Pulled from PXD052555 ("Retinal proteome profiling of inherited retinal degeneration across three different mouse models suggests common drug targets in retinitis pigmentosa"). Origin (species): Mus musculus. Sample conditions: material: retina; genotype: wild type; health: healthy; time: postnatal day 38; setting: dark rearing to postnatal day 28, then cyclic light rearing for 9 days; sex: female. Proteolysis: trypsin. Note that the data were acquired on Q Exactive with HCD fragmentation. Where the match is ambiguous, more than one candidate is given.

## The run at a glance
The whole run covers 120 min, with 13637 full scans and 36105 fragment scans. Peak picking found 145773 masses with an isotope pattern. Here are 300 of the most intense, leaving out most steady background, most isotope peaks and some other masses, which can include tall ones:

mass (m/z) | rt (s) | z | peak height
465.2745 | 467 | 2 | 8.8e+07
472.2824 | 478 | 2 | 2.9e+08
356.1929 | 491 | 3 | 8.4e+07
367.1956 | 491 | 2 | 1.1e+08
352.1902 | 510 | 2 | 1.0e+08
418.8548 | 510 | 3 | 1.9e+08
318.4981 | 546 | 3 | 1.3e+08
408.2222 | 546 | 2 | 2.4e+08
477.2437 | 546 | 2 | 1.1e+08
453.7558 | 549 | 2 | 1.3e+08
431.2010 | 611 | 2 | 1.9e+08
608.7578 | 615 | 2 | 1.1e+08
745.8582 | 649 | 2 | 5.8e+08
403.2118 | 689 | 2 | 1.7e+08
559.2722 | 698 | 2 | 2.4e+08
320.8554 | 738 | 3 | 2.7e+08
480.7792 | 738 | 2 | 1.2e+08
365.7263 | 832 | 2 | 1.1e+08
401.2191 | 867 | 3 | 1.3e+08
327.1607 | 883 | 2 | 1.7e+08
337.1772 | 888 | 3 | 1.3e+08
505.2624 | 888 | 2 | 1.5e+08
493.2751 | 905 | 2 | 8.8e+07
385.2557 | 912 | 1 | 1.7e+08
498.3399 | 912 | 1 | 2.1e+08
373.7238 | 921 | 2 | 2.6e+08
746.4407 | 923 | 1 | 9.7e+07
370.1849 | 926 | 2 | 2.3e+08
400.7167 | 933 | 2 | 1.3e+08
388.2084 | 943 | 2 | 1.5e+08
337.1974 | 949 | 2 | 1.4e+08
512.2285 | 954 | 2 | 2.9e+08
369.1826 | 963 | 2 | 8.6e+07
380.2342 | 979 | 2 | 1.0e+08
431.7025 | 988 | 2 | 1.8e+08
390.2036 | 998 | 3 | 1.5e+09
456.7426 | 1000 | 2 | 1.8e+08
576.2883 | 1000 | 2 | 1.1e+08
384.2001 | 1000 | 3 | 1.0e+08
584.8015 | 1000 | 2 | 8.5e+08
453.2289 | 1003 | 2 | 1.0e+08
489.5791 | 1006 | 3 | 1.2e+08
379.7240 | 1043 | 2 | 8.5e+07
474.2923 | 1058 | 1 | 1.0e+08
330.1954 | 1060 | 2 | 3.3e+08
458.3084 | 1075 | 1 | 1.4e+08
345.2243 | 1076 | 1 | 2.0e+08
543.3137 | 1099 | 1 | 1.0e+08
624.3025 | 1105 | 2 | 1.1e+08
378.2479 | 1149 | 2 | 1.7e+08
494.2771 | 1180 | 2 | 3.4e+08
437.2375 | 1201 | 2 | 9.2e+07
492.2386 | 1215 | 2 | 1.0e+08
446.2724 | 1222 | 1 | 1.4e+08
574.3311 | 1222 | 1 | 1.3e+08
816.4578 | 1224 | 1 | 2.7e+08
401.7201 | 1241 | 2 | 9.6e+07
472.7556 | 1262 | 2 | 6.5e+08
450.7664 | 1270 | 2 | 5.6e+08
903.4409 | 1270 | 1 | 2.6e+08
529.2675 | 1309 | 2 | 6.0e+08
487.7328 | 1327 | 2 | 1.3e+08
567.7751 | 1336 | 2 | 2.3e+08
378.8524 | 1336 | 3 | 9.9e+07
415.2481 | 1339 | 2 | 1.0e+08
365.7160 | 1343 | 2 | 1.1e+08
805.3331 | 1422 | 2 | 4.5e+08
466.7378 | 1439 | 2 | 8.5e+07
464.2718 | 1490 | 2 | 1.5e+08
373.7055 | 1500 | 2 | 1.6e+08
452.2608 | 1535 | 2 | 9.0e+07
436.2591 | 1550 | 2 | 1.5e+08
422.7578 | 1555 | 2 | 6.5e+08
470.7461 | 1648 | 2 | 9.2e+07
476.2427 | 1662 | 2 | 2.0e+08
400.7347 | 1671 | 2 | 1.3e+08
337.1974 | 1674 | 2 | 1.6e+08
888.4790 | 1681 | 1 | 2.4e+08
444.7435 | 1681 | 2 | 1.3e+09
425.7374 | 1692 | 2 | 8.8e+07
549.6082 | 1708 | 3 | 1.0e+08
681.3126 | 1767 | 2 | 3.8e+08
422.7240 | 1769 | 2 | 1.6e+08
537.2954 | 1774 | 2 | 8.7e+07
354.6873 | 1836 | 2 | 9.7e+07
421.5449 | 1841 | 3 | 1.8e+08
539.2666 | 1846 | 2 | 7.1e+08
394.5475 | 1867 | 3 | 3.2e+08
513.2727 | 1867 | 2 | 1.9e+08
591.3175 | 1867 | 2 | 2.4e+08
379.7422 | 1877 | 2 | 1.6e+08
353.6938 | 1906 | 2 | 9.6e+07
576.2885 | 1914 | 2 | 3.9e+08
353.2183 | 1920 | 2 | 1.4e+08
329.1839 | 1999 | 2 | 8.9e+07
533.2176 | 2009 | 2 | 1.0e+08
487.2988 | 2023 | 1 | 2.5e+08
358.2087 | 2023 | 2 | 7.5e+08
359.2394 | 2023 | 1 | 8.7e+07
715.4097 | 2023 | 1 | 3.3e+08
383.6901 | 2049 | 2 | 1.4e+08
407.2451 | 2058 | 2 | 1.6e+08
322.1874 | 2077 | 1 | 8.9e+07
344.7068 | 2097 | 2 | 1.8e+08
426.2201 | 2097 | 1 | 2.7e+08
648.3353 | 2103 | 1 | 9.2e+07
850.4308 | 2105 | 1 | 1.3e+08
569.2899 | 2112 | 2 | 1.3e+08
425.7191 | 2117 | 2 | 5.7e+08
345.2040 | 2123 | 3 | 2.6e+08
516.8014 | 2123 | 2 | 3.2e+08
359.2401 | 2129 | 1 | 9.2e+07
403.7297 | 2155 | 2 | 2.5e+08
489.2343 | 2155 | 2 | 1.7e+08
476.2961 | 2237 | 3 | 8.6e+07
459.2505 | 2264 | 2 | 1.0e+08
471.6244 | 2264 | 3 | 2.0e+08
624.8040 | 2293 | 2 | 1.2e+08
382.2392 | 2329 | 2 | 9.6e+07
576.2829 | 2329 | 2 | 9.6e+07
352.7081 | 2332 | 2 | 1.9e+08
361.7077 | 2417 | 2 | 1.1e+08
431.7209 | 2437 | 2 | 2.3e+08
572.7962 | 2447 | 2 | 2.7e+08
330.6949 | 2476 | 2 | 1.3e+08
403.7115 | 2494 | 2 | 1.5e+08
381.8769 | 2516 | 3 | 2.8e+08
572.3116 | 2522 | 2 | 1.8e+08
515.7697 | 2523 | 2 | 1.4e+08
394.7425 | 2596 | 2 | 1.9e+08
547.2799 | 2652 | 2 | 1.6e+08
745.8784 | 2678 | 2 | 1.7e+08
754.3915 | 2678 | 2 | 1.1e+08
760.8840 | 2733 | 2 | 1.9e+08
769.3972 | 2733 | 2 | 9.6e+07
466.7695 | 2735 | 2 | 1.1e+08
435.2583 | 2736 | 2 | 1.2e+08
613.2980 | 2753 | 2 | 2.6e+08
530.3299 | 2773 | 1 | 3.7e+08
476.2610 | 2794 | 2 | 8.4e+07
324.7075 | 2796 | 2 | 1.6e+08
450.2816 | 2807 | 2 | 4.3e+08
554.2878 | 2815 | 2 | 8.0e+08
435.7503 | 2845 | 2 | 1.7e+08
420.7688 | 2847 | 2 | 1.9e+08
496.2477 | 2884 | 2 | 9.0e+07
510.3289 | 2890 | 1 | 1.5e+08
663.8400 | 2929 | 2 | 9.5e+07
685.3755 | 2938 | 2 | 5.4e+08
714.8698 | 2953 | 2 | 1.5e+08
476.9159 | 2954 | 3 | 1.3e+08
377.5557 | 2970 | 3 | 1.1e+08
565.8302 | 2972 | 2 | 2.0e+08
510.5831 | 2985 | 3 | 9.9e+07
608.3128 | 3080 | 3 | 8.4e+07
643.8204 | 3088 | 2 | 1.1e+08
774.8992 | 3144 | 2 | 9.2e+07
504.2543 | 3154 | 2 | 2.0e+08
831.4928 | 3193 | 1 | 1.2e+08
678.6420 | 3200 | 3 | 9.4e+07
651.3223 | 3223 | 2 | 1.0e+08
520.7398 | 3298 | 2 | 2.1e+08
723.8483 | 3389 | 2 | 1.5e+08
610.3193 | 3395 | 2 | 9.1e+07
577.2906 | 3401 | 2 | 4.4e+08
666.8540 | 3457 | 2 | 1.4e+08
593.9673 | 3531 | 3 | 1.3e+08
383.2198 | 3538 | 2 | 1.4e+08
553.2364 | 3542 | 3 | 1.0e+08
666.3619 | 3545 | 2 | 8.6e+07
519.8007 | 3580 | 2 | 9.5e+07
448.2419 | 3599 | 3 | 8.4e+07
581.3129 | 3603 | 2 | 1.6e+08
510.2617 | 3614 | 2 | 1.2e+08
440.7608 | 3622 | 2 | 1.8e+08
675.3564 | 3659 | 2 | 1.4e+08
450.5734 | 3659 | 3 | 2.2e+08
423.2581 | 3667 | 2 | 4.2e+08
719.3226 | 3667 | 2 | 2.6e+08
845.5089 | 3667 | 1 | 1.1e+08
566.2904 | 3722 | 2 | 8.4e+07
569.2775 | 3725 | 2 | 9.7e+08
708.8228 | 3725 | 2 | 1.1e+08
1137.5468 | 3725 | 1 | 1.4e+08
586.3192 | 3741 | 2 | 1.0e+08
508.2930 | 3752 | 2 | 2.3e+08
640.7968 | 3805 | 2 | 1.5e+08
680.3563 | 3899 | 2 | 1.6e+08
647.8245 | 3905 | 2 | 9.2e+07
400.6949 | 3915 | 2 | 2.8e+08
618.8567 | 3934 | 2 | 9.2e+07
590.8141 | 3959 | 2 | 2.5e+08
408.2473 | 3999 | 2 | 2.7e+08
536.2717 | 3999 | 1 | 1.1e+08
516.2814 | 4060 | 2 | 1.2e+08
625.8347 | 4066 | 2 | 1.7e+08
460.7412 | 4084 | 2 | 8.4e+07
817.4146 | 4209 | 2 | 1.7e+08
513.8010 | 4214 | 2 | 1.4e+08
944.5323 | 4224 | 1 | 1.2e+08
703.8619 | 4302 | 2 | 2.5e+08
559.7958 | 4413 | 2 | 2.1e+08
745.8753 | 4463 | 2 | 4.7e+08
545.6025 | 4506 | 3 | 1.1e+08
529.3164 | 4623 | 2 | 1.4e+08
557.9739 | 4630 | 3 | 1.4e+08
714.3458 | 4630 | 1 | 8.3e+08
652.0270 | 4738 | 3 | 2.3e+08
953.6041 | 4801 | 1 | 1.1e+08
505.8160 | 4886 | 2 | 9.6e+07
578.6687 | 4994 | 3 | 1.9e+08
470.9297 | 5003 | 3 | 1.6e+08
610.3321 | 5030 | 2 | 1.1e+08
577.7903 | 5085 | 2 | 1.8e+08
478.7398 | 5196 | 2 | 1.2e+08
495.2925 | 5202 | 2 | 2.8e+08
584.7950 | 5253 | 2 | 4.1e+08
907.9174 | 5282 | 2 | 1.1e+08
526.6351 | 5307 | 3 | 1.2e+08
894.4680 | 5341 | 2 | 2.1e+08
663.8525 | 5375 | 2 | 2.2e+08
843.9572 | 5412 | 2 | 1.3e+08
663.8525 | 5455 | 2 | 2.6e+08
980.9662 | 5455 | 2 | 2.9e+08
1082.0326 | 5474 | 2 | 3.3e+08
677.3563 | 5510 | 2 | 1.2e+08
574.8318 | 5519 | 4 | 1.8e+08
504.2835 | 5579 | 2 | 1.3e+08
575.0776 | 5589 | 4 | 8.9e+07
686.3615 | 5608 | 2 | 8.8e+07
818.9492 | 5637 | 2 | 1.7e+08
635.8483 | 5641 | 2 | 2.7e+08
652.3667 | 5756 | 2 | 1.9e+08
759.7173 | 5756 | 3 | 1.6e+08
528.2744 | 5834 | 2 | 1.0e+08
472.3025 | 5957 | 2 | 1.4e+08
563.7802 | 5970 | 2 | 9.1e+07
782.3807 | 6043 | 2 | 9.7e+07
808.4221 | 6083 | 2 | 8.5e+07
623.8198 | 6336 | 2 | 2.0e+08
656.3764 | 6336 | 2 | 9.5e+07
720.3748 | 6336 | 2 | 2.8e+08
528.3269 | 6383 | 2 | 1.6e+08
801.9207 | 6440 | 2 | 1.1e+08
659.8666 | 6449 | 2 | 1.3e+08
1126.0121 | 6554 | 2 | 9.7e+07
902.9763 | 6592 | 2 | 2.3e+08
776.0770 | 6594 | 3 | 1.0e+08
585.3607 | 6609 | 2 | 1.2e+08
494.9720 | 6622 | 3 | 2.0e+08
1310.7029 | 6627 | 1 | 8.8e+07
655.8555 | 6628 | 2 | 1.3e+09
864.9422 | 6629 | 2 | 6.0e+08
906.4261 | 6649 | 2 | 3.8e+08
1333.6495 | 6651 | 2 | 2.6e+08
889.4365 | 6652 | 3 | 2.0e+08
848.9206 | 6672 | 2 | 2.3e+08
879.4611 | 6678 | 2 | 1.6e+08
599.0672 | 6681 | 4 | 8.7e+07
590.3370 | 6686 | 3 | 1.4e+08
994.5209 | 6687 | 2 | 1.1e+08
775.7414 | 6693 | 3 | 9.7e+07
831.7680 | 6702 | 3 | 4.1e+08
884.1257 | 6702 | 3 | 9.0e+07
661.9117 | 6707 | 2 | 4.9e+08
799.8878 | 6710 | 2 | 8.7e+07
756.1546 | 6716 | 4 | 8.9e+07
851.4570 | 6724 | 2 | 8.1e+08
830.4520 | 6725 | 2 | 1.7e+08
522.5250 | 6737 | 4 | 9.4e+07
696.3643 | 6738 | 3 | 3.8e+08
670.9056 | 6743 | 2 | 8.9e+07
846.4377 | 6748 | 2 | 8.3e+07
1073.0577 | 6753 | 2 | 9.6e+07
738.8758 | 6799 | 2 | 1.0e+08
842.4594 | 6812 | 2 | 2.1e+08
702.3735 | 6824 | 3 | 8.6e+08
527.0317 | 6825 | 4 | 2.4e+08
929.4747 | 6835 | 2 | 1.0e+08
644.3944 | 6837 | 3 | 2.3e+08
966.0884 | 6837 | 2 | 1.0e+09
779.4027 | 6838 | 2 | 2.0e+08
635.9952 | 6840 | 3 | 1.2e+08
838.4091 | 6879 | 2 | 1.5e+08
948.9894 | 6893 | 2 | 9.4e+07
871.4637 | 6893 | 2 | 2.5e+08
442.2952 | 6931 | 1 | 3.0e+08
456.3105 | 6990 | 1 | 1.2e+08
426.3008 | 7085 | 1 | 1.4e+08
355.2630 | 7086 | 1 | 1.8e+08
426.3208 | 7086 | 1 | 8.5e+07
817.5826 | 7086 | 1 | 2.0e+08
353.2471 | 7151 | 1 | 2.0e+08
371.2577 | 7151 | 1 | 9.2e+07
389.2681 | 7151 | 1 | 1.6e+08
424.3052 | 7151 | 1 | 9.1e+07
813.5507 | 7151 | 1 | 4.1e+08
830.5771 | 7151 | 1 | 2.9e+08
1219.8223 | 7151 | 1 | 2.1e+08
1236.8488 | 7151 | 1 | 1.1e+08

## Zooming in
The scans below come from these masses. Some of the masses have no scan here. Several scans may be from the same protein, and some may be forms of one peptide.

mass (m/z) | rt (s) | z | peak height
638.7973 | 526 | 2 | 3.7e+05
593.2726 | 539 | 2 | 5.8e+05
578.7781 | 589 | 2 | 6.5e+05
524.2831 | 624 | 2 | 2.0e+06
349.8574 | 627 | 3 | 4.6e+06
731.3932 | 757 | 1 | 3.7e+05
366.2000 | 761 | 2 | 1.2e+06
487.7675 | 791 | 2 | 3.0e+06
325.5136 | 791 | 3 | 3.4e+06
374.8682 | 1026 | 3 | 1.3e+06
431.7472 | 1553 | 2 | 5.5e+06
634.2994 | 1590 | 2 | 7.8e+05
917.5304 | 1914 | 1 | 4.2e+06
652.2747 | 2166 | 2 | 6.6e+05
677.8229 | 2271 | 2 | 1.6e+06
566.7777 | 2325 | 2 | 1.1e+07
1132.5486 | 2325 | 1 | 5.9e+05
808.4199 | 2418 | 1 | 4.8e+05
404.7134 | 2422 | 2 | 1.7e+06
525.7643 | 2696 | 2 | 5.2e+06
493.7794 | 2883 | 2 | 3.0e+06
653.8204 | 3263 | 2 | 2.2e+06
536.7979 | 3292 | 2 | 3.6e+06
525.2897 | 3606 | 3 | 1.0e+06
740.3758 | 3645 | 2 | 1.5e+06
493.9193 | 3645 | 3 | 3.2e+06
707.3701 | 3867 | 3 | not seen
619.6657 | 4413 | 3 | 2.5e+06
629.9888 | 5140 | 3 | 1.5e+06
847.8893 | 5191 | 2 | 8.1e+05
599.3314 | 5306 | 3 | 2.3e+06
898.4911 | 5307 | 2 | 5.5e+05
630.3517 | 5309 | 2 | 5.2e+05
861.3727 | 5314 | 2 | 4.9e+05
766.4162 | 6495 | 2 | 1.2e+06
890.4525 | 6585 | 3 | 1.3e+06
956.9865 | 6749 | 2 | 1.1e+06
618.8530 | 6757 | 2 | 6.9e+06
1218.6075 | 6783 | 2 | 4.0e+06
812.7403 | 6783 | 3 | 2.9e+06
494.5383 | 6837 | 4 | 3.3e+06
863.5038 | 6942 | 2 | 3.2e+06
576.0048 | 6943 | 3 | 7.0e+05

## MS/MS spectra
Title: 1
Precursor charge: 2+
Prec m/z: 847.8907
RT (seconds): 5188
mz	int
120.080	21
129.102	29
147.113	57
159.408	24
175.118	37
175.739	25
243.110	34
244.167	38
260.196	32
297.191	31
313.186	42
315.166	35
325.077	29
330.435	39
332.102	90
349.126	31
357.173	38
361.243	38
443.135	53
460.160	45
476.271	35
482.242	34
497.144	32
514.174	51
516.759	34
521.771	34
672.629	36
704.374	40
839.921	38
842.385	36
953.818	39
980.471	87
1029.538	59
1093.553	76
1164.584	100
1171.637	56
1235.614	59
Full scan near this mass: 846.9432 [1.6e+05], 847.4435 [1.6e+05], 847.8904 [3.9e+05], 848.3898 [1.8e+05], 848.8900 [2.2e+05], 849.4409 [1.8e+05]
Match: C[Carbamidomethyl]GNQAAIM[Oxidation]ELDDTLK (confident)
Fragment ions:
* 147.113 = y1
* 260.196 = y2
* 361.243 = y3
* 476.271 = y4
* 704.374 = y6
* 980.471 = y8
* 1093.553 = y9
* 1164.584 = y10
* 1235.614 = y11
* 332.102 = b3
* 460.160 = b4
* 129.102 = y1-H2O
* 1029.538 = y9-CH4SO
* 443.135 = b4-NH3
* 514.174 = b5-NH3
* 243.110 = internal-NQ

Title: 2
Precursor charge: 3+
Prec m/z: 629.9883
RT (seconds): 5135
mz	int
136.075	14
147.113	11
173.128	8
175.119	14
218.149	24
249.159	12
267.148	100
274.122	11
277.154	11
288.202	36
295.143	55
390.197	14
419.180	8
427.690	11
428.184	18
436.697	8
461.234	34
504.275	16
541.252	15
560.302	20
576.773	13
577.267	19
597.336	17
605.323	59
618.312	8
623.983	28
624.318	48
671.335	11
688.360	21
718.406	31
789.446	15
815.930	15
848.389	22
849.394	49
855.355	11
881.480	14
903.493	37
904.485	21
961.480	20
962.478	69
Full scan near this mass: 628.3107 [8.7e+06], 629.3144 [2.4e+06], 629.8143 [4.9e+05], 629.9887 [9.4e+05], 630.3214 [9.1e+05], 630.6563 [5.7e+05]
Match: QEQDRNTLNALTSELR (confident)
Fragment ions:
* 175.119 = y1
* 288.202 = y2
* 504.275 = y4
* 605.323 = y5
* 718.406 = y6
* 789.446 = y7
* 903.493 = y8
* 815.930 = y14²⁺
* 436.697 = b7²⁺
* 855.355 = b7-NH3
* 427.690 = b7-H2O²⁺
* 428.184 = b7-NH3²⁺
* 541.252 = b9-H2O²⁺
* 576.773 = b10-H2O²⁺
* 577.267 = b10-NH3²⁺
* 623.983 = precursor-H2O³⁺
* 624.318 = precursor-NH3³⁺

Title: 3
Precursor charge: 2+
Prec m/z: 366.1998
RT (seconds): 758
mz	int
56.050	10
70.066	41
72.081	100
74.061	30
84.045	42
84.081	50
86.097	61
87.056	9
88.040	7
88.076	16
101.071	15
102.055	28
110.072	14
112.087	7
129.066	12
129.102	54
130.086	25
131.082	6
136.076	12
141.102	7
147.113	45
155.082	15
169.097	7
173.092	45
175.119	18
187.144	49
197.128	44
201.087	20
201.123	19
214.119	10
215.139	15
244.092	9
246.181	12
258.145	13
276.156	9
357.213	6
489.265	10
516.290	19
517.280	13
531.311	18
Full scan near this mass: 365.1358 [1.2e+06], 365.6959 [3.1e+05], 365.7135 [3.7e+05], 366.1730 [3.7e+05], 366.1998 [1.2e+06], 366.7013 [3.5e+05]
Match: AEAALEK (probable)
Fragment ions:
* 147.113 = y1
* 276.156 = y2
* 531.311 = y5
* 201.087 = b2
* 129.102 = y1-H2O
* 130.086 = y1-NH3
* 258.145 = y2-H2O
* 173.092 = a2
* 84.045 = immonium E-H2O
* 84.081 = immonium K-NH3
* 86.097 = immonium L/I
* 102.055 = immonium E

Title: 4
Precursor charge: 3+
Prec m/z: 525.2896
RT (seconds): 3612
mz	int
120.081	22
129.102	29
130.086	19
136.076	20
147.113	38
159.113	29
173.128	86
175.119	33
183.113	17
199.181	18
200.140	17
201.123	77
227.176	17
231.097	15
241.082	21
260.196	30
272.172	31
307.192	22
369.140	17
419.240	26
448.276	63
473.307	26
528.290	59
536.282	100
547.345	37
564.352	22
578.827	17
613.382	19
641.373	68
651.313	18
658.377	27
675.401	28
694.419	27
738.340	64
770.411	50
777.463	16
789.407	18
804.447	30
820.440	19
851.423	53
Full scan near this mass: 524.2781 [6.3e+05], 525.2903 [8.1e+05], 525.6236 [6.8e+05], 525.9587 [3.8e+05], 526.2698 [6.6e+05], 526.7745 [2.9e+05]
Match: QRVSGLEEQVSTLK (confident)
Fragment ions:
* 147.113 = y1
* 260.196 = y2
* 448.276 = y4
* 547.345 = y5
* 675.401 = y6
* 804.447 = y7
* 528.290 = b5
* 641.373 = b6
* 770.411 = b7
* 129.102 = y1-H2O
* 130.086 = y1-NH3
* 658.377 = y6-NH3
* 613.382 = a6
Likely interfering peptide: SLLSDPTYR/2 at m/z 526.28, with y1 175.119, b2 201.123, y4 536.282, y5 651.313, y6 738.340, y7 851.423

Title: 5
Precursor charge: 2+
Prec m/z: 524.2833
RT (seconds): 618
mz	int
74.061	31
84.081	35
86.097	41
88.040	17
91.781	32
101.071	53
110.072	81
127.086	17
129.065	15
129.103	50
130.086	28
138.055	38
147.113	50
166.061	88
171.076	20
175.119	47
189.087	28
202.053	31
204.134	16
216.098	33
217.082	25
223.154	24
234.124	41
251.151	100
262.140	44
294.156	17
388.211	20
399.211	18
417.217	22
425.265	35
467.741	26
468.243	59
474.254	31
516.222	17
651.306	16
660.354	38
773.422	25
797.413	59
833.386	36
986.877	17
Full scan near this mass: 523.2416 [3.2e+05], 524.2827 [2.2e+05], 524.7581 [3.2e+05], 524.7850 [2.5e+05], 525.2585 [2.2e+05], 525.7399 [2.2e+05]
Match: IHHGVIEDK (confident)
Fragment ions:
* 147.113 = y1
* 262.140 = y2
* 660.354 = y6
* 797.413 = y7
* 399.211 = y7²⁺
* 467.741 = y8²⁺
* 251.151 = b2
* 388.211 = b3
* 129.103 = y1-H2O
* 130.086 = y1-NH3
* 223.154 = a2
* 294.156 = internal-HGV
* 84.081 = immonium K-NH3
* 86.097 = immonium L/I
* 88.040 = immonium D
* 110.072 = immonium H

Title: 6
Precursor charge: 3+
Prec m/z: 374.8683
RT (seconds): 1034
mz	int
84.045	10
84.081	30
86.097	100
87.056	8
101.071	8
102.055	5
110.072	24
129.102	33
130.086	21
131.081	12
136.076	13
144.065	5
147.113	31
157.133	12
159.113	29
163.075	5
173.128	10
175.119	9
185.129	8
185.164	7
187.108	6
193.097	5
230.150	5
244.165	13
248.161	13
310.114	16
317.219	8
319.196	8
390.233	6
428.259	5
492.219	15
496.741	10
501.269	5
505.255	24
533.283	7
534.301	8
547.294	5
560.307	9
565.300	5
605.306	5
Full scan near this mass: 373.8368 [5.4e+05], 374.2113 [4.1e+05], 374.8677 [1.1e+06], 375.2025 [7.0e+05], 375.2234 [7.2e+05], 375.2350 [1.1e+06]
Match: LGRYDQAATK (confident)
Fragment ions:
* 147.113 = y1
* 248.161 = y2
* 319.196 = y3
* 390.233 = y4
* 505.255 = y9²⁺
* 605.306 = b5
* 129.102 = y1-H2O
* 130.086 = y1-NH3
* 230.150 = y2-H2O
* 187.108 = y4-NH3²⁺
* 501.269 = y5-NH3
* 496.741 = y9-NH3²⁺
* 492.219 = internal-GRYD
* 84.045 = immonium Q-NH3
* 84.081 = immonium K-NH3
* 86.097 = immonium L/I
* 101.071 = immonium Q
* 136.076 = immonium Y

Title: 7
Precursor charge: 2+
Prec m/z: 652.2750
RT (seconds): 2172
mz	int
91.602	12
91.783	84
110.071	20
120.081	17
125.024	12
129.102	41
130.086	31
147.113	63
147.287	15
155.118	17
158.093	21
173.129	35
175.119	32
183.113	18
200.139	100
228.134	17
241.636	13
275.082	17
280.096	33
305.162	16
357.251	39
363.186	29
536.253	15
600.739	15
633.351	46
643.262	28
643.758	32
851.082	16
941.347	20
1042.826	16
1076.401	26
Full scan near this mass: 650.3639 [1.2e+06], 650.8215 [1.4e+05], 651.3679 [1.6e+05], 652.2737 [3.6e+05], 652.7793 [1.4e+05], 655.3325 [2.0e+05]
Match: KC[Carbamidomethyl]C[Carbamidomethyl]LFC[Carbamidomethyl]C[Carbamidomethyl]QK (possible)
Fragment ions:
* 147.113 = y1
* 129.102 = y1-H2O
* 130.086 = y1-NH3
* 643.262 = precursor-H2O²⁺
* 643.758 = precursor-NH3²⁺
* 120.081 = immonium F

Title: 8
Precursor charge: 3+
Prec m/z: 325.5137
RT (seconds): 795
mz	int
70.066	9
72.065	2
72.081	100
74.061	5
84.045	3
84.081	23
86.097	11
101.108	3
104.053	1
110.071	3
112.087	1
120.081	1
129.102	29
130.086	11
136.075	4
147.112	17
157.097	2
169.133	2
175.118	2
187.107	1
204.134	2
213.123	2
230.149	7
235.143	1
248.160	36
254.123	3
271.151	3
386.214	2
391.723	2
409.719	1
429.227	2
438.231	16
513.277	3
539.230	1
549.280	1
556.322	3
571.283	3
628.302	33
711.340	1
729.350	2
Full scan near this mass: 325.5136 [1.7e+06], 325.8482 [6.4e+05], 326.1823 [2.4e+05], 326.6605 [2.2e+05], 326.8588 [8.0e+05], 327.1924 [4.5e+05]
Match: VGGRLEDTK (probable)
Fragment ions:
* 147.112 = y1
* 74.061 = y1²⁺
* 248.160 = y2
* 409.719 = y7²⁺
* 438.231 = y8²⁺
* 157.097 = b2
* 130.086 = y1-NH3
* 230.149 = y2-H2O
* 429.227 = y8-H2O²⁺
* 129.102 = a2
* 271.151 = internal-GGR
* 72.081 = immonium V
* 84.045 = immonium E-H2O
* 84.081 = immonium K-NH3
* 86.097 = immonium L/I
* 101.108 = immonium K
* 112.087 = immonium R-NH3

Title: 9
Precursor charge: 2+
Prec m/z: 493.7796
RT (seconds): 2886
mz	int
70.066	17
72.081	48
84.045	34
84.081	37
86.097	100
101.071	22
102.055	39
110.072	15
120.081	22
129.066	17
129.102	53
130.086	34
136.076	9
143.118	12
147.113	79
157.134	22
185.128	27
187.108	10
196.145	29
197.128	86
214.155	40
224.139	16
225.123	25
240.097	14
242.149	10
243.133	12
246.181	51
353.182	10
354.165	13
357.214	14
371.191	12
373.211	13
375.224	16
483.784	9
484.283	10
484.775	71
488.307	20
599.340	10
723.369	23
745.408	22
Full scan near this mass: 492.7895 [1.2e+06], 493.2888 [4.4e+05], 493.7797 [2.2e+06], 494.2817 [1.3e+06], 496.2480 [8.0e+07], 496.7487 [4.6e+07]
Match: QLEQLEVK (confident)
Fragment ions:
* 147.113 = y1
* 246.181 = y2
* 375.224 = y3
* 488.307 = y4
* 745.408 = y6
* 373.211 = y6²⁺
* 242.149 = b2
* 371.191 = b3
* 129.102 = y1-H2O
* 130.086 = y1-NH3
* 357.214 = y3-H2O
* 599.340 = y5-NH3
* 224.139 = b2-H2O
* 225.123 = b2-NH3
* 353.182 = b3-H2O
* 354.165 = b3-NH3
* 723.369 = b6-H2O
* 101.071 = a1
* 214.155 = a2
* 484.775 = precursor-H2O²⁺
* 243.133 = internal-LE
* 72.081 = immonium V
* 84.045 = immonium E-H2O
* 84.081 = immonium K-NH3
* 86.097 = immonium L/I
* 102.055 = immonium E

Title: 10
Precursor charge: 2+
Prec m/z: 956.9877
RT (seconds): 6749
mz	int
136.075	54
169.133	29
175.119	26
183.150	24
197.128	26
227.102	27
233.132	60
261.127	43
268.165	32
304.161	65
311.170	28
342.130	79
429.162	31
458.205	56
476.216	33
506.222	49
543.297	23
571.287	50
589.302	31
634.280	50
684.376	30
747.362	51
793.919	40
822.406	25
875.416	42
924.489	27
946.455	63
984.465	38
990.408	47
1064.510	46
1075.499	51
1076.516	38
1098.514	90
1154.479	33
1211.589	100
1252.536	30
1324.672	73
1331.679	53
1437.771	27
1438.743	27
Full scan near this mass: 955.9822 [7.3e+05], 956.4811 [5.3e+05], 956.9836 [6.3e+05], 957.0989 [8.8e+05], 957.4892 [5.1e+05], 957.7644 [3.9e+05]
Match: M[Oxidation]INTLILNYC[Carbamidomethyl]QC[Carbamidomethyl]LLK (probable)
Fragment ions:
* 984.465 = y7
* 1098.514 = y8
* 1211.589 = y9
* 1324.672 = y10
* 1437.771 = y11
* 261.127 = b2
* 476.216 = b4
* 589.302 = b5
* 197.128 = b2-CH4SO
* 311.170 = b3-CH4SO
* 458.205 = b4-H2O
* 571.287 = b5-H2O
* 684.376 = b6-H2O
* 233.132 = a2
* 136.075 = immonium Y

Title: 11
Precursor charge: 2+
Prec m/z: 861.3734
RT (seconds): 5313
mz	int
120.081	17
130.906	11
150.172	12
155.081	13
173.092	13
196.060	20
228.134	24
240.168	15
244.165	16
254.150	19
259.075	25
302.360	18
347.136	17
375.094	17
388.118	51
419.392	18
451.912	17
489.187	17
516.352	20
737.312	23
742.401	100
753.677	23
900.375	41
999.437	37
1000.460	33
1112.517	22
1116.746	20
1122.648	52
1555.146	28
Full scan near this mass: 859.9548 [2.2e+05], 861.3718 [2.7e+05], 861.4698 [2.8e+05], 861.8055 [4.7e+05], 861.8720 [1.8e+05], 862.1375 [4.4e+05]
Match: EM[Oxidation]EFGIVYSC[Carbamidomethyl]VEDK (probable)
Fragment ions:
* 737.312 = y6
* 900.375 = y7
* 999.437 = y8
* 1112.517 = y9
* 259.075 = b2-H2O
* 388.118 = b3-H2O
* 347.136 = internal-SC[Carbamidomethyl]V
* 120.081 = immonium F

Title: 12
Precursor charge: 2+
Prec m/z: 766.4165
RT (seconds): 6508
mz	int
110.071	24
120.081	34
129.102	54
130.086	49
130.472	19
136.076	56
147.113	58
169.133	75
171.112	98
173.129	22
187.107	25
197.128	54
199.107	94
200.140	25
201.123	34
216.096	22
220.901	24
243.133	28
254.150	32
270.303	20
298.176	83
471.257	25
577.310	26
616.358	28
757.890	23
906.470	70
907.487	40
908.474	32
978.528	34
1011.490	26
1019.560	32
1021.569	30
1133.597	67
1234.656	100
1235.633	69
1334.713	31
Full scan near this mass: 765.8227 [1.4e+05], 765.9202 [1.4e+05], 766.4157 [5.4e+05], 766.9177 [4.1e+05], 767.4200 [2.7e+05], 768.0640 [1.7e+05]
Match: TPVTNLESLESTLK (confident)
Fragment ions:
* 147.113 = y1
* 577.310 = y5
* 906.470 = y8
* 1019.560 = y9
* 1133.597 = y10
* 1234.656 = y11
* 199.107 = b2
* 298.176 = b3
* 129.102 = y1-H2O
* 130.086 = y1-NH3
* 171.112 = a2
* 757.890 = precursor-NH3²⁺
* 169.133 = internal-PV-CO
* 173.129 = internal-VT-CO
* 197.128 = internal-PV
* 201.123 = internal-VT
* 216.096 = internal-TN
* 243.133 = internal-LE

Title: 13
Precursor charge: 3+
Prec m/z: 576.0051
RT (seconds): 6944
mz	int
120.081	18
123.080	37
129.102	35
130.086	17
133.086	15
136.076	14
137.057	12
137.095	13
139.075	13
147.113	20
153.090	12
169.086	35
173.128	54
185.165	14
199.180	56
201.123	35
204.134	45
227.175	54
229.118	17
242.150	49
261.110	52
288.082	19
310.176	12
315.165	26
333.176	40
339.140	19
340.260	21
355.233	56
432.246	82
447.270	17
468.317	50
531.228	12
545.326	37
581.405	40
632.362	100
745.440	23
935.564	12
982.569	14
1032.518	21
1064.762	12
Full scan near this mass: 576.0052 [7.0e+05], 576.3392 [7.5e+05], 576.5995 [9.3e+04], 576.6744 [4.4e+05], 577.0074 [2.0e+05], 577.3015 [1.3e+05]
Match: LIIQLLDGDLSLVEGK (confident)
Fragment ions:
* 147.113 = y1
* 204.134 = y2
* 333.176 = y3
* 432.246 = y4
* 545.326 = y5
* 632.362 = y6
* 745.440 = y7
* 1032.518 = y10
* 227.175 = b2
* 340.260 = b3
* 468.317 = b4
* 581.405 = b5
* 129.102 = y1-H2O
* 130.086 = y1-NH3
* 315.165 = y3-H2O
* 199.180 = a2
* 173.128 = internal-LS-CO
* 201.123 = internal-LS
* 229.118 = internal-LD
* 242.150 = internal-IQ
* 288.082 = internal-DGD
* 355.233 = internal-IIQ

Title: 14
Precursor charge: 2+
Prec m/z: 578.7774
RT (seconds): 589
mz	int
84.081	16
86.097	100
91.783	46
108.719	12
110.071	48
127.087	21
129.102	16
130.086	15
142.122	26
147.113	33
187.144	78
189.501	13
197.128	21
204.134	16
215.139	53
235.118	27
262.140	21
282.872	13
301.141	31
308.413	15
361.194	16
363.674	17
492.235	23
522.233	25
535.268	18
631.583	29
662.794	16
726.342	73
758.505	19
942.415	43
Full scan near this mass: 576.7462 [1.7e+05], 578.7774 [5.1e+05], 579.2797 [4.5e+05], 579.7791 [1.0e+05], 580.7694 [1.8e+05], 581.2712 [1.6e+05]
Match: LTSEPHTEDK (confident)
Fragment ions:
* 147.113 = y1
* 262.140 = y2
* 492.235 = y4
* 726.342 = y6
* 363.674 = y6²⁺
* 942.415 = y8
* 522.233 = y9²⁺
* 215.139 = b2
* 129.102 = y1-H2O
* 130.086 = y1-NH3
* 197.128 = b2-H2O
* 187.144 = a2
* 235.118 = internal-PH
* 84.081 = immonium K-NH3
* 86.097 = immonium L/I
* 110.071 = immonium H

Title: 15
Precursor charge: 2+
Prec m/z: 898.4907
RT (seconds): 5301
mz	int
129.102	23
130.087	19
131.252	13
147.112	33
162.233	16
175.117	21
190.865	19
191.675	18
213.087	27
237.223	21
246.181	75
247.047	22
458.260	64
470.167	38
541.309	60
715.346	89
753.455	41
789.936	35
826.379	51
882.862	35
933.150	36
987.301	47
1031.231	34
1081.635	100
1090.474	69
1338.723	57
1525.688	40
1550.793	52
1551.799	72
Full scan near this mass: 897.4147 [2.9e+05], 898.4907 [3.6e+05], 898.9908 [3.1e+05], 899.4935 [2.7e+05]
Match: VRLGDVISIQPC[Carbamidomethyl]PDVK (probable)
Fragment ions:
* 147.112 = y1
* 246.181 = y2
* 458.260 = y4
* 715.346 = y6
* 541.309 = b5
* 753.455 = b7
* 1081.635 = b10
* 1338.723 = b12
* 1550.793 = b14
* 129.102 = y1-H2O
* 130.087 = y1-NH3
* 826.379 = y7-NH3
* 213.087 = internal-PD
* 470.167 = internal-PC[Carbamidomethyl]PD
* 1551.799 = b14 M+1

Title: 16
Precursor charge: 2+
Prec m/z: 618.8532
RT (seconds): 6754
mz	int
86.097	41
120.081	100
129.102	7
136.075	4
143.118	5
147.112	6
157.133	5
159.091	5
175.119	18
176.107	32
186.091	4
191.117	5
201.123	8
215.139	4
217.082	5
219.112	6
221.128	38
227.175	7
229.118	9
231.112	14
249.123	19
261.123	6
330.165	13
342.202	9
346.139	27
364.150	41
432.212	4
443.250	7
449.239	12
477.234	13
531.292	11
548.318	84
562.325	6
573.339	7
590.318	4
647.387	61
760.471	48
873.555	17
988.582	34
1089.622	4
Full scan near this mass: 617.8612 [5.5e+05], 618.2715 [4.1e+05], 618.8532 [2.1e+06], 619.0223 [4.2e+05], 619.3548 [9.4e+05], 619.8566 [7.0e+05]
Match: FTDLLVPYLR (confident)
Fragment ions:
* 175.119 = y1
* 548.318 = y4
* 647.387 = y5
* 760.471 = y6
* 873.555 = y7
* 988.582 = y8
* 1089.622 = y9
* 249.123 = b2
* 364.150 = b3
* 477.234 = b4
* 590.318 = b5
* 531.292 = y4-NH3
* 231.112 = b2-H2O
* 346.139 = b3-H2O
* 221.128 = a2
* 449.239 = a4
* 562.325 = a5
* 201.123 = internal-DL-CO
* 217.082 = internal-TD
* 227.175 = internal-LL
* 229.118 = internal-DL
* 261.123 = internal-PY
* 330.165 = internal-TDL
* 342.202 = internal-DLL
* 443.250 = internal-TDLL
* 86.097 = immonium L/I
* 120.081 = immonium F
* 136.075 = immonium Y

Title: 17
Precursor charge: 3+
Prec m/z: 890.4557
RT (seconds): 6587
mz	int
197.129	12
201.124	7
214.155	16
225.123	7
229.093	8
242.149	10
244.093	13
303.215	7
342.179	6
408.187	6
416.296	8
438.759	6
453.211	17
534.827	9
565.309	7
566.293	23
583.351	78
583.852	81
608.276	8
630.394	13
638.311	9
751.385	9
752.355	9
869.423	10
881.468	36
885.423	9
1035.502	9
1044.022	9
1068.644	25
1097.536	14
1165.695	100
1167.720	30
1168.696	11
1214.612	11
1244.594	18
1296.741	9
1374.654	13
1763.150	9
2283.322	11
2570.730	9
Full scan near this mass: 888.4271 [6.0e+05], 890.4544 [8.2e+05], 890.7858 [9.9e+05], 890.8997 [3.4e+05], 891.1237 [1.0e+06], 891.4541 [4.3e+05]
Match: QLNNLADSTEEGTMPPELVDVIRK (probable)
Fragment ions:
* 303.215 = y2
* 416.296 = y3
* 630.394 = y5
* 1068.644 = y9
* 534.827 = y9²⁺
* 1165.695 = y10
* 583.351 = y10²⁺
* 1296.741 = y11
* 1044.022 = y19²⁺
* 1214.612 = y22²⁺
* 242.149 = b2
* 1035.502 = y19-NH3²⁺
* 225.123 = b2-NH3
* 453.211 = b4-NH3
* 565.309 = b5-H2O
* 566.293 = b5-NH3
* 751.385 = b7-H2O
* 752.355 = b7-NH3
* 214.155 = a2
* 229.093 = internal-NN
* 342.179 = internal-LNN
* 583.852 = y10²⁺ M+1

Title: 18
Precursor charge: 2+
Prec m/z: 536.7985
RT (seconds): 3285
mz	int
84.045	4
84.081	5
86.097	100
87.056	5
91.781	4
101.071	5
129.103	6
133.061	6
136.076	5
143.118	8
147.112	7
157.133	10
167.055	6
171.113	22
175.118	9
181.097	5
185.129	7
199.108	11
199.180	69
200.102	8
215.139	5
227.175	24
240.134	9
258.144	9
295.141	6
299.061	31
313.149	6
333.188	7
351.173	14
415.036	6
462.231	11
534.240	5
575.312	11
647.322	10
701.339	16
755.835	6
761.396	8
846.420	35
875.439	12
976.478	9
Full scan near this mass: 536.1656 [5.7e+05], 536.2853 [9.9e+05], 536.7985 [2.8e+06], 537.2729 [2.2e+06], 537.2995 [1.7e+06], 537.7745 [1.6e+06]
Match: LIAQLEEEK (confident)
Fragment ions:
* 147.112 = y1
* 534.240 = y4
* 647.322 = y5
* 846.420 = y7
* 227.175 = b2
* 129.103 = y1-H2O
* 258.144 = y2-H2O
* 199.180 = a2
* 157.133 = internal-IA-CO
* 185.129 = internal-IA
* 200.102 = internal-AQ
* 84.045 = immonium E-H2O
* 84.081 = immonium K-NH3
* 86.097 = immonium L/I
* 101.071 = immonium Q

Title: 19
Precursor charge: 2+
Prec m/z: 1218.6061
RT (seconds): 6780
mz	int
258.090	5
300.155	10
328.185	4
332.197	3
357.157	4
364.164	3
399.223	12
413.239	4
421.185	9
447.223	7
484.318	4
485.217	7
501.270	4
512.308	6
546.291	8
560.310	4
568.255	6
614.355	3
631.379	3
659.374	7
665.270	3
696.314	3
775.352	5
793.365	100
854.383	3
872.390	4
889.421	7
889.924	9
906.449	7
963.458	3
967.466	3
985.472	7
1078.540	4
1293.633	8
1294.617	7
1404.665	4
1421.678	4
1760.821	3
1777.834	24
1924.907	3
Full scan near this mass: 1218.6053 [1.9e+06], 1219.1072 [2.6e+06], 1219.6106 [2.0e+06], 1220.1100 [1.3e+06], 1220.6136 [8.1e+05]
Match: VLDALFPC[Carbamidomethyl]VQGGTTAIPGAFGC[Carbamidomethyl]GK (confident)
Fragment ions:
* 364.164 = y3
* 421.185 = y4
* 568.255 = y5
* 696.314 = y7
* 793.365 = y8
* 906.449 = y9
* 1078.540 = y11
* 1293.633 = y14
* 1421.678 = y15
* 1777.834 = y18
* 889.421 = y18²⁺
* 1924.907 = y19
* 328.185 = b3
* 399.223 = b4
* 512.308 = b5
* 659.374 = b6
* 1404.665 = y15-NH3
* 1760.821 = y18-NH3
* 631.379 = a6
* 258.090 = internal-PC[Carbamidomethyl]
* 300.155 = internal-LDA
* 332.197 = internal-ALF
* 357.157 = internal-PC[Carbamidomethyl]V
* 413.239 = internal-LDAL
* 447.223 = internal-DALF
* 485.217 = internal-PC[Carbamidomethyl]VQ
* 889.924 = y18²⁺ M+1

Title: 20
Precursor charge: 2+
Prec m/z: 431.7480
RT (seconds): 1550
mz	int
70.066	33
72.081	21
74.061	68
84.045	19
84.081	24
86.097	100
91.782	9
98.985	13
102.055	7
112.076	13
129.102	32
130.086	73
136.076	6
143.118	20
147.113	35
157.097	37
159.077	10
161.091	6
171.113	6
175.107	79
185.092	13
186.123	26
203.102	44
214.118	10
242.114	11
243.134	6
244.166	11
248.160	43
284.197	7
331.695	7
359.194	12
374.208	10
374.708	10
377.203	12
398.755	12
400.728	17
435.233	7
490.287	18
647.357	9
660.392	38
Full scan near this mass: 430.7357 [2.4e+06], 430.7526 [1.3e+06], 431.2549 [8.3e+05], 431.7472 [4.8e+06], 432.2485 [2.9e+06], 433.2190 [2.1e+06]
Match: TTGIIETK (confident)
Fragment ions:
* 147.113 = y1
* 248.160 = y2
* 377.203 = y3
* 490.287 = y4
* 660.392 = y6
* 203.102 = b2
* 129.102 = y1-H2O
* 130.086 = y1-NH3
* 359.194 = y3-H2O
* 185.092 = b2-H2O
* 242.114 = b3-H2O
* 74.061 = a1
* 175.107 = a2
* 143.118 = internal-GI-CO
* 159.077 = internal-TG
* 171.113 = internal-GI
* 243.134 = internal-IE
* 284.197 = internal-GII
* 84.045 = immonium E-H2O
* 84.081 = immonium K-NH3
* 86.097 = immonium L/I
* 102.055 = immonium E

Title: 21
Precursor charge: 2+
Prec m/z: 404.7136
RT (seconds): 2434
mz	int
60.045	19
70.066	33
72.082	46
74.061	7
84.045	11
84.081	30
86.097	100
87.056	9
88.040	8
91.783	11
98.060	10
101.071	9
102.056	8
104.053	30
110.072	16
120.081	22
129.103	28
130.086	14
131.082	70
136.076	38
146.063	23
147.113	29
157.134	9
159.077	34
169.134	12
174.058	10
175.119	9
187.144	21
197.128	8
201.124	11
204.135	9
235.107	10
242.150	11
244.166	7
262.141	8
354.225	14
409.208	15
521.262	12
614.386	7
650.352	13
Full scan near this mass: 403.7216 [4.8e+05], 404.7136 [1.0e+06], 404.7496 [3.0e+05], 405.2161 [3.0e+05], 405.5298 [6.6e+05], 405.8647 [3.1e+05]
Match: SALQFDK (probable)
Fragment ions:
* 147.113 = y1
* 262.141 = y2
* 409.208 = y3
* 650.352 = y5
* 159.077 = b2
* 129.103 = y1-H2O
* 130.086 = y1-NH3
* 60.045 = a1
* 131.082 = a2
* 244.166 = a3
* 242.150 = internal-LQ
* 84.045 = immonium Q-NH3
* 84.081 = immonium K-NH3
* 86.097 = immonium L/I
* 88.040 = immonium D
* 101.071 = immonium Q
* 120.081 = immonium F

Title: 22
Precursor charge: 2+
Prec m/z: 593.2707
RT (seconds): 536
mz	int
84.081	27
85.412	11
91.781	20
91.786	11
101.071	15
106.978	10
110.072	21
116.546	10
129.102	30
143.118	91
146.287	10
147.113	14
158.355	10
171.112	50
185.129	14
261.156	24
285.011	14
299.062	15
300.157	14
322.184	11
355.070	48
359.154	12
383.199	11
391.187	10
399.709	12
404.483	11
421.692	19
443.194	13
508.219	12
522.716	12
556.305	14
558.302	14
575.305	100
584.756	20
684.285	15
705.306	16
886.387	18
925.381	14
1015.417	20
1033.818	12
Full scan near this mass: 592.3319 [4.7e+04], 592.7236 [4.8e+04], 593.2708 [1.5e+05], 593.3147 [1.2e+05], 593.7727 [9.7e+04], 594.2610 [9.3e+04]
Match: AVETTAQSDNK + a sodium ion in place of a proton (+21.982 Da) (site open) (probable)
Fragment ions:
* 147.113 = y1
* 261.156 = y2
* 684.285 = y6
* 886.387 = y8
* 1015.417 = y9
* 508.219 = y9²⁺
* 171.112 = b2
* 300.157 = b3
* 925.381 = b9
* 129.102 = y1-H2O
* 383.199 = b4-H2O
* 143.118 = a2
* 584.756 = precursor-NH3²⁺
* 84.081 = immonium K-NH3
* 101.071 = immonium Q

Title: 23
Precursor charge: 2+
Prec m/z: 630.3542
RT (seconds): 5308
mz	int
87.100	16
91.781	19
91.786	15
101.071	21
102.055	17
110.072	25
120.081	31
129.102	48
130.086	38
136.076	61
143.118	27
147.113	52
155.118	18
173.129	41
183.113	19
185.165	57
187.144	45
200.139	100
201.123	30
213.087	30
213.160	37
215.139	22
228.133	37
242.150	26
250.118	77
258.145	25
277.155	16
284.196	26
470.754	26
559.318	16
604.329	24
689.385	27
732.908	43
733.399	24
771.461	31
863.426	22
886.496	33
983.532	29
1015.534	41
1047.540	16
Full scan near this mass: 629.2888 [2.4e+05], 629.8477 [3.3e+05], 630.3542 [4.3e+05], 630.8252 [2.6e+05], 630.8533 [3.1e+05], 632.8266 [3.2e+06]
Match: IVAISC[Carbamidomethyl]AADVLK (likely)
Fragment ions:
* 147.113 = y1
* 863.426 = y8
* 1047.540 = y10
* 213.160 = b2
* 284.196 = b3
* 129.102 = y1-H2O
* 130.086 = y1-NH3
* 185.165 = a2

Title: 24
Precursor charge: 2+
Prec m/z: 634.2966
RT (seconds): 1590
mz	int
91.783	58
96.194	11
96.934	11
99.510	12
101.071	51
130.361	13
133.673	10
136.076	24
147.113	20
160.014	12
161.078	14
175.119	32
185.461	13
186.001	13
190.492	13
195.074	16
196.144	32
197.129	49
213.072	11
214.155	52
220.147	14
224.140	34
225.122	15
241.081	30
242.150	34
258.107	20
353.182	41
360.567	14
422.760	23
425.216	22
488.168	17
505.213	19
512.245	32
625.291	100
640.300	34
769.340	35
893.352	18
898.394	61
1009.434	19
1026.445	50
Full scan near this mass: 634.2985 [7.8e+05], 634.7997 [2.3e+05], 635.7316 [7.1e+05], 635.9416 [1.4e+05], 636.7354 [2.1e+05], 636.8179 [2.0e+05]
Match: QLQEEQSSYR (confident)
Fragment ions:
* 175.119 = y1
* 425.216 = y3
* 512.245 = y4
* 640.300 = y5
* 769.340 = y6
* 898.394 = y7
* 1026.445 = y8
* 242.150 = b2
* 1009.434 = y8-NH3
* 505.213 = y8-NH3²⁺
* 224.140 = b2-H2O
* 225.122 = b2-NH3
* 353.182 = b3-NH3
* 101.071 = a1
* 214.155 = a2
* 625.291 = precursor-H2O²⁺
* 258.107 = internal-QE
* 136.076 = immonium Y

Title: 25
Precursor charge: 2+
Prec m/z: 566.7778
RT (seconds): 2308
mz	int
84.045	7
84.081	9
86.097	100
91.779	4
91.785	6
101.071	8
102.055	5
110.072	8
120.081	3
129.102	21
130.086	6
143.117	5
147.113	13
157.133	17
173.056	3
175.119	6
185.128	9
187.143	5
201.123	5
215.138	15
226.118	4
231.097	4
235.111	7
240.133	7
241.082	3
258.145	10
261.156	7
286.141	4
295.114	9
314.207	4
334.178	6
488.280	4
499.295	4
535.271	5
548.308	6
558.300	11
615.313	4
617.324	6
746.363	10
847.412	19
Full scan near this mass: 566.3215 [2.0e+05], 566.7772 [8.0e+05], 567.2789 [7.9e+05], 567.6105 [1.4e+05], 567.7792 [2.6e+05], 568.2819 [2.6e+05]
Match: KEEAEAEAQK (probable)
Fragment ions:
* 147.113 = y1
* 746.363 = y7
* 258.145 = b2
* 129.102 = y1-H2O
* 130.086 = y1-NH3
* 240.133 = b2-H2O
* 84.045 = immonium E-H2O
* 84.081 = immonium K-NH3
* 101.071 = immonium Q
* 102.055 = immonium E

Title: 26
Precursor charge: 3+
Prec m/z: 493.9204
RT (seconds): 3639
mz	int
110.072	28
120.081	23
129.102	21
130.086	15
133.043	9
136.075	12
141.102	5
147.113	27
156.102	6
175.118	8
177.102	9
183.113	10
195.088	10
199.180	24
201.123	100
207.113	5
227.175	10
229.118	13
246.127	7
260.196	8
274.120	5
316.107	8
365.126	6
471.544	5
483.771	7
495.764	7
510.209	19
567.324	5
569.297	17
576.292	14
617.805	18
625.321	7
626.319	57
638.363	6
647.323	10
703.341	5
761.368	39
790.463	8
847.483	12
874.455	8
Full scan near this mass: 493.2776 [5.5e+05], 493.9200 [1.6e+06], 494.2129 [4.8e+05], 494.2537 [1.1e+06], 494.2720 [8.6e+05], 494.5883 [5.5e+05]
Match: DLNFERGGETTLK (probable)
Fragment ions:
* 147.113 = y1
* 260.196 = y2
* 495.764 = y9²⁺
* 569.297 = y10²⁺
* 626.319 = y11²⁺
* 229.118 = b2
* 129.102 = y1-H2O
* 130.086 = y1-NH3
* 617.805 = y11-NH3²⁺
* 201.123 = a2
* 120.081 = immonium F
Likely interfering peptide: ILNAGAWSR/2 at m/z 494.27, with y1 175.118, b2 227.175, y5 576.292, y6 647.323, y7 761.368, y8 874.455

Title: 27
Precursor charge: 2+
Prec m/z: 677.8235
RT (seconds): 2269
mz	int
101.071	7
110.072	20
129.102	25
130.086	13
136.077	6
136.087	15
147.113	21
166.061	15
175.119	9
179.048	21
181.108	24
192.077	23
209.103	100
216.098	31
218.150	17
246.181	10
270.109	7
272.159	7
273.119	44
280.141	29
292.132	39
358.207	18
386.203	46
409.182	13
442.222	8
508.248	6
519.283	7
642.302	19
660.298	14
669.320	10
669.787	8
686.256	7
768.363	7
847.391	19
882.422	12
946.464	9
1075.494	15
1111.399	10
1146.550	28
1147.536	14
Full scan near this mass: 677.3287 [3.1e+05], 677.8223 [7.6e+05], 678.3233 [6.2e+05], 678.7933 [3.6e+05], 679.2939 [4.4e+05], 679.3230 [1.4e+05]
Match: AHAEVWNAEEAK (confident)
Fragment ions:
* 147.113 = y1
* 218.150 = y2
* 847.391 = y7
* 946.464 = y8
* 1075.494 = y9
* 1146.550 = y10
* 642.302 = y11²⁺
* 209.103 = b2
* 280.141 = b3
* 409.182 = b4
* 508.248 = b5
* 129.102 = y1-H2O
* 130.086 = y1-NH3
* 181.108 = a2
* 669.320 = precursor-NH3²⁺
* 110.072 = immonium H

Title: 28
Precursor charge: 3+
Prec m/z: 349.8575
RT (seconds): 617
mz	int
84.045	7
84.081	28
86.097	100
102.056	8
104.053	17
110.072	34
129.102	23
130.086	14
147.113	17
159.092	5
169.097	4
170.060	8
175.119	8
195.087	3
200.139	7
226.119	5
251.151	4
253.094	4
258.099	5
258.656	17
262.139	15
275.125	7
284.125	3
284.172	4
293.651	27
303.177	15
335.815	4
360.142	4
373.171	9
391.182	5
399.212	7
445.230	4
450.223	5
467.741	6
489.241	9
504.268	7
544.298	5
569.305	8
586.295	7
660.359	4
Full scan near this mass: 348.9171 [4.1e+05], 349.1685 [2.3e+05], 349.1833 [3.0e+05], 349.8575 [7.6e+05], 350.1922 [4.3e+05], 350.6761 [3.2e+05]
The same neutral mass as scan 5, at another charge and at about the same time. Recurring here: that scan's b2, y1, y2, y6, y7²⁺ and y8²⁺.
Match: IHHGVIEDK (confident)
Fragment ions:
* 147.113 = y1
* 262.139 = y2
* 391.182 = y3
* 504.268 = y4
* 660.359 = y6
* 399.212 = y7²⁺
* 467.741 = y8²⁺
* 251.151 = b2
* 445.230 = b4
* 544.298 = b5
* 129.102 = y1-H2O
* 130.086 = y1-NH3
* 373.171 = y3-H2O
* 195.087 = internal-HG
* 275.125 = internal-HH
* 84.045 = immonium E-H2O
* 84.081 = immonium K-NH3
* 86.097 = immonium L/I
* 102.056 = immonium E
* 110.072 = immonium H

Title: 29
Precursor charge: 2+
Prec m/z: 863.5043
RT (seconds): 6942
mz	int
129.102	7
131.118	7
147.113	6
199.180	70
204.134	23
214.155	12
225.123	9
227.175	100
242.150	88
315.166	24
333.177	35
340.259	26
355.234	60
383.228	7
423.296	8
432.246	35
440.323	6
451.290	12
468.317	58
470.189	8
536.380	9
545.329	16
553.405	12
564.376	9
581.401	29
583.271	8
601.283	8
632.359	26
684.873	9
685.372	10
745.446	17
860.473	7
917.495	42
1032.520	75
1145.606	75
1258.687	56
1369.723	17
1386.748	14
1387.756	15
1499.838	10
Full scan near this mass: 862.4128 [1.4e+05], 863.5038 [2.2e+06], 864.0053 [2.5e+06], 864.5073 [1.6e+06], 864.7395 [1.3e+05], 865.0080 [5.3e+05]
The same neutral mass as scan 13, at another charge and at about the same time. Shared peaks include that scan's y1, y2, y3, y4, y5, y6, y7 and y10.
Match: LIIQLLDGDLSLVEGK (confident)
Fragment ions:
* 147.113 = y1
* 204.134 = y2
* 333.177 = y3
* 432.246 = y4
* 545.329 = y5
* 632.359 = y6
* 745.446 = y7
* 860.473 = y8
* 917.495 = y9
* 1032.520 = y10
* 1145.606 = y11
* 1258.687 = y12
* 1386.748 = y13
* 1499.838 = y14
* 227.175 = b2
* 340.259 = b3
* 468.317 = b4
* 581.401 = b5
* 129.102 = y1-H2O
* 315.166 = y3-H2O
* 1369.723 = y13-NH3
* 684.873 = y13-H2O²⁺
* 451.290 = b4-NH3
* 564.376 = b5-NH3
* 199.180 = a2
* 440.323 = a4
* 553.405 = a5
* 214.155 = internal-IQ-CO
* 242.150 = internal-IQ
* 355.234 = internal-IIQ
* 685.372 = y13-H2O²⁺ M+1
* 1387.756 = y13 M+1

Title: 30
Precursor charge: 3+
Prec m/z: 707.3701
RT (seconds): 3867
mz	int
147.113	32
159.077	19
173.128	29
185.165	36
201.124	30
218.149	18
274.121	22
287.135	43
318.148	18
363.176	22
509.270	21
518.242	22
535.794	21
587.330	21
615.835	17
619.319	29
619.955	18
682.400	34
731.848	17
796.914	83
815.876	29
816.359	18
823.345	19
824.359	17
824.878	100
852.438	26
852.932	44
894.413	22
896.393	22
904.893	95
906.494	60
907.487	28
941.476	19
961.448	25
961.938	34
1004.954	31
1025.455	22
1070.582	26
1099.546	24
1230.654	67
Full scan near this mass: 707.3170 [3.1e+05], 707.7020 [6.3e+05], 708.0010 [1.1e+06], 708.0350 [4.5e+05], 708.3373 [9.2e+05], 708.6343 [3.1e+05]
Match: TGQLQPAGHPQSSVLPSYPR (probable)
Fragment ions:
* 619.319 = y5
* 1230.654 = y11
* 615.835 = y11²⁺
* 796.914 = y15²⁺
* 159.077 = b2
* 287.135 = b3
* 852.438 = y16-NH3²⁺
* 363.176 = internal-HPQ
* 852.932 = y16-NH3²⁺ M+1

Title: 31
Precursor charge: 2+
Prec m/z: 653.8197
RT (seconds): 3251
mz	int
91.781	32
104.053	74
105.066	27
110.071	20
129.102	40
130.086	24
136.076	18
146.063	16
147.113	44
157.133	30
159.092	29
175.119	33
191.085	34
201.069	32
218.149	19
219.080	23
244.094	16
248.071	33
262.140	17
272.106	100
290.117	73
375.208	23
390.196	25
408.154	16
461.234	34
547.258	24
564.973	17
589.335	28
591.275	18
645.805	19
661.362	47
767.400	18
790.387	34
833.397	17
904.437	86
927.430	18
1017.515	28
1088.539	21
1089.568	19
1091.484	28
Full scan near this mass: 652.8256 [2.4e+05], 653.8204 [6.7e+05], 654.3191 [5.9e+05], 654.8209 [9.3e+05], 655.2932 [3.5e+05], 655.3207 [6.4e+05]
Match: MSALNESLAQDK (confident)
Fragment ions:
* 147.113 = y1
* 262.140 = y2
* 390.196 = y3
* 461.234 = y4
* 661.362 = y6
* 790.387 = y7
* 904.437 = y8
* 1017.515 = y9
* 1088.539 = y10
* 219.080 = b2
* 290.117 = b3
* 129.102 = y1-H2O
* 130.086 = y1-NH3
* 201.069 = b2-H2O
* 272.106 = b3-H2O
* 191.085 = a2
* 244.094 = internal-NE
* 104.053 = immonium M

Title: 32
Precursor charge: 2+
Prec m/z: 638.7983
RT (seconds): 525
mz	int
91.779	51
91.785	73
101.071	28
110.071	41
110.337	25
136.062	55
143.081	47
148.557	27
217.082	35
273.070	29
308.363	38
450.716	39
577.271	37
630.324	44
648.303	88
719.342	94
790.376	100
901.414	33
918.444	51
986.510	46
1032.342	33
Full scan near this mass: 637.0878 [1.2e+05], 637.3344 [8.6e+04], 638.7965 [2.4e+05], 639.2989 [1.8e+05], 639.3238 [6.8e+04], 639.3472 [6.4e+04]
Match: AASEQAAANSNSR (confident)
Fragment ions:
* 577.271 = y5
* 648.303 = y6
* 719.342 = y7
* 790.376 = y8
* 918.444 = y9
* 143.081 = b2
* 901.414 = b10
* 450.716 = y9-H2O²⁺
* 217.082 = internal-SE
* 101.071 = immonium Q

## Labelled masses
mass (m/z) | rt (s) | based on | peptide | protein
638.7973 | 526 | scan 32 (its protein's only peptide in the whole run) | AASEQAAANSNSR | Lmf2 (rests on one peptide)
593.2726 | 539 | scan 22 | AVETTAQSDNK with a sodium ion in place of a proton (+21.982 Da); the site is not settled | Atp6v1a
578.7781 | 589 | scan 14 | LTSEPHTEDK | Atxn10
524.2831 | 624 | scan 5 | IHHGVIEDK | Impg1
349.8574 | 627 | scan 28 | IHHGVIEDK | Impg1
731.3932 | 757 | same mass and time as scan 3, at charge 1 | AEAALEK | Crocc
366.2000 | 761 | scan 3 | AEAALEK | Crocc
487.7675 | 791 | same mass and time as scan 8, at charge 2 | VGGRLEDTK | Cct5
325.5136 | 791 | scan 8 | VGGRLEDTK | Cct5
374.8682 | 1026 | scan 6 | LGRYDQAATK | Aipl1
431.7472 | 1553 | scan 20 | TTGIIETK | Gnat2
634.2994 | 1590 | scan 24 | QLQEEQSSYR | Crocc
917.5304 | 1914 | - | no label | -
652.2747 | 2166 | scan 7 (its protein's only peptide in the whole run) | KC[Carbamidomethyl]C[Carbamidomethyl]LFC[Carbamidomethyl]C[Carbamidomethyl]QK (uncertain) | Ugt2b34, if the peptide is right (rests on one peptide)
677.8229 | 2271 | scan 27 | AHAEVWNAEEAK | Aipl1
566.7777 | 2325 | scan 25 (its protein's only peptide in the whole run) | KEEAEAEAQK | Sgce (rests on one peptide)
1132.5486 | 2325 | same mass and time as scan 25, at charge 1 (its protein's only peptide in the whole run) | KEEAEAEAQK | Sgce (rests on one peptide)
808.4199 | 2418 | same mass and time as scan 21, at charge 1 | SALQFDK | Crocc
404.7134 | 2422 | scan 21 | SALQFDK | Crocc
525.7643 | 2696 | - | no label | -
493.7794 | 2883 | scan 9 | QLEQLEVK | Crocc
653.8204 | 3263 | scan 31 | MSALNESLAQDK | Crocc
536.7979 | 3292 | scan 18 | LIAQLEEEK | Crocc
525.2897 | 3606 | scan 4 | QRVSGLEEQVSTLK | Crocc
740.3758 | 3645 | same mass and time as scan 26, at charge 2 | DLNFERGGETTLK | Ndrg2
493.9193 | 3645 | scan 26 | DLNFERGGETTLK | Ndrg2
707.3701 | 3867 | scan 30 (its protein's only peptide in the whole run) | TGQLQPAGHPQSSVLPSYPR | Rtbdn (rests on one peptide)
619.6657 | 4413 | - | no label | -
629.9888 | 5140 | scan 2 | QEQDRNTLNALTSELR | Crocc
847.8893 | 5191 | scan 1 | C[Carbamidomethyl]GNQAAIM[Oxidation]ELDDTLK | Ppp2cb (or a close relative)
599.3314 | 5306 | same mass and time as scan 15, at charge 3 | VRLGDVISIQPC[Carbamidomethyl]PDVK | Vcp
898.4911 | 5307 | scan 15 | VRLGDVISIQPC[Carbamidomethyl]PDVK | Vcp
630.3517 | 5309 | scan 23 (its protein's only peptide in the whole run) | IVAISC[Carbamidomethyl]AADVLK (uncertain) | Ecpas, if the peptide is right (rests on one peptide)
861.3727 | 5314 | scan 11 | EM[Oxidation]EFGIVYSC[Carbamidomethyl]VEDK | Impa1
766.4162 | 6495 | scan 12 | TPVTNLESLESTLK | Rdh5
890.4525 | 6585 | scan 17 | QLNNLADSTEEGTMPPELVDVIRK | Gnat2
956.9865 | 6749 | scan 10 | M[Oxidation]INTLILNYC[Carbamidomethyl]QC[Carbamidomethyl]LLK | Aipl1
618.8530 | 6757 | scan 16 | FTDLLVPYLR | Impg1
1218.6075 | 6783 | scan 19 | VLDALFPC[Carbamidomethyl]VQGGTTAIPGAFGC[Carbamidomethyl]GK | Atp6v1a
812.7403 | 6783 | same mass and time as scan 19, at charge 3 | VLDALFPC[Carbamidomethyl]VQGGTTAIPGAFGC[Carbamidomethyl]GK | Atp6v1a
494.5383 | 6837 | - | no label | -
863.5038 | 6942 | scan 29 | LIIQLLDGDLSLVEGK | Impg1
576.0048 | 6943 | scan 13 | LIIQLLDGDLSLVEGK | Impg1

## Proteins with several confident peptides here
- Scans 2, 3, 4, 9, 18, 21, 24 and 31: 8 peptides of Rootletin (Crocc, Q8CJ40). These scans cover residues 149-158, 355-361, 668-675, 742-753, 759-767, 1104-1119, 1860-1866 and 1973-1986 of its 2009 residues.
- Scans 5, 13, 16, 28 and 29: 3 peptides of Interphotoreceptor matrix proteoglycan 1 (Impg1, Q8R1W8). These scans cover residues 338-346, 360-375 and 609-618 of its 798 residues.
- Scans 6, 10 and 27: 3 peptides of Aryl-hydrocarbon-interacting protein-like 1 (Aipl1, Q924K1). These scans cover residues 191-200, 228-242 and 273-284 of its 328 residues.
- Scans 17 and 20: 2 peptides of Guanine nucleotide-binding protein G(t) subunit alpha-2 (Gnat2, P50149). These scans cover residues 106-129 and 181-188 of its 354 residues.
- Scans 19 and 22: 2 peptides of V-type proton ATPase catalytic subunit A (Atp6v1a, P50516). These scans cover residues 233-256 and 554-564 of its 617 residues.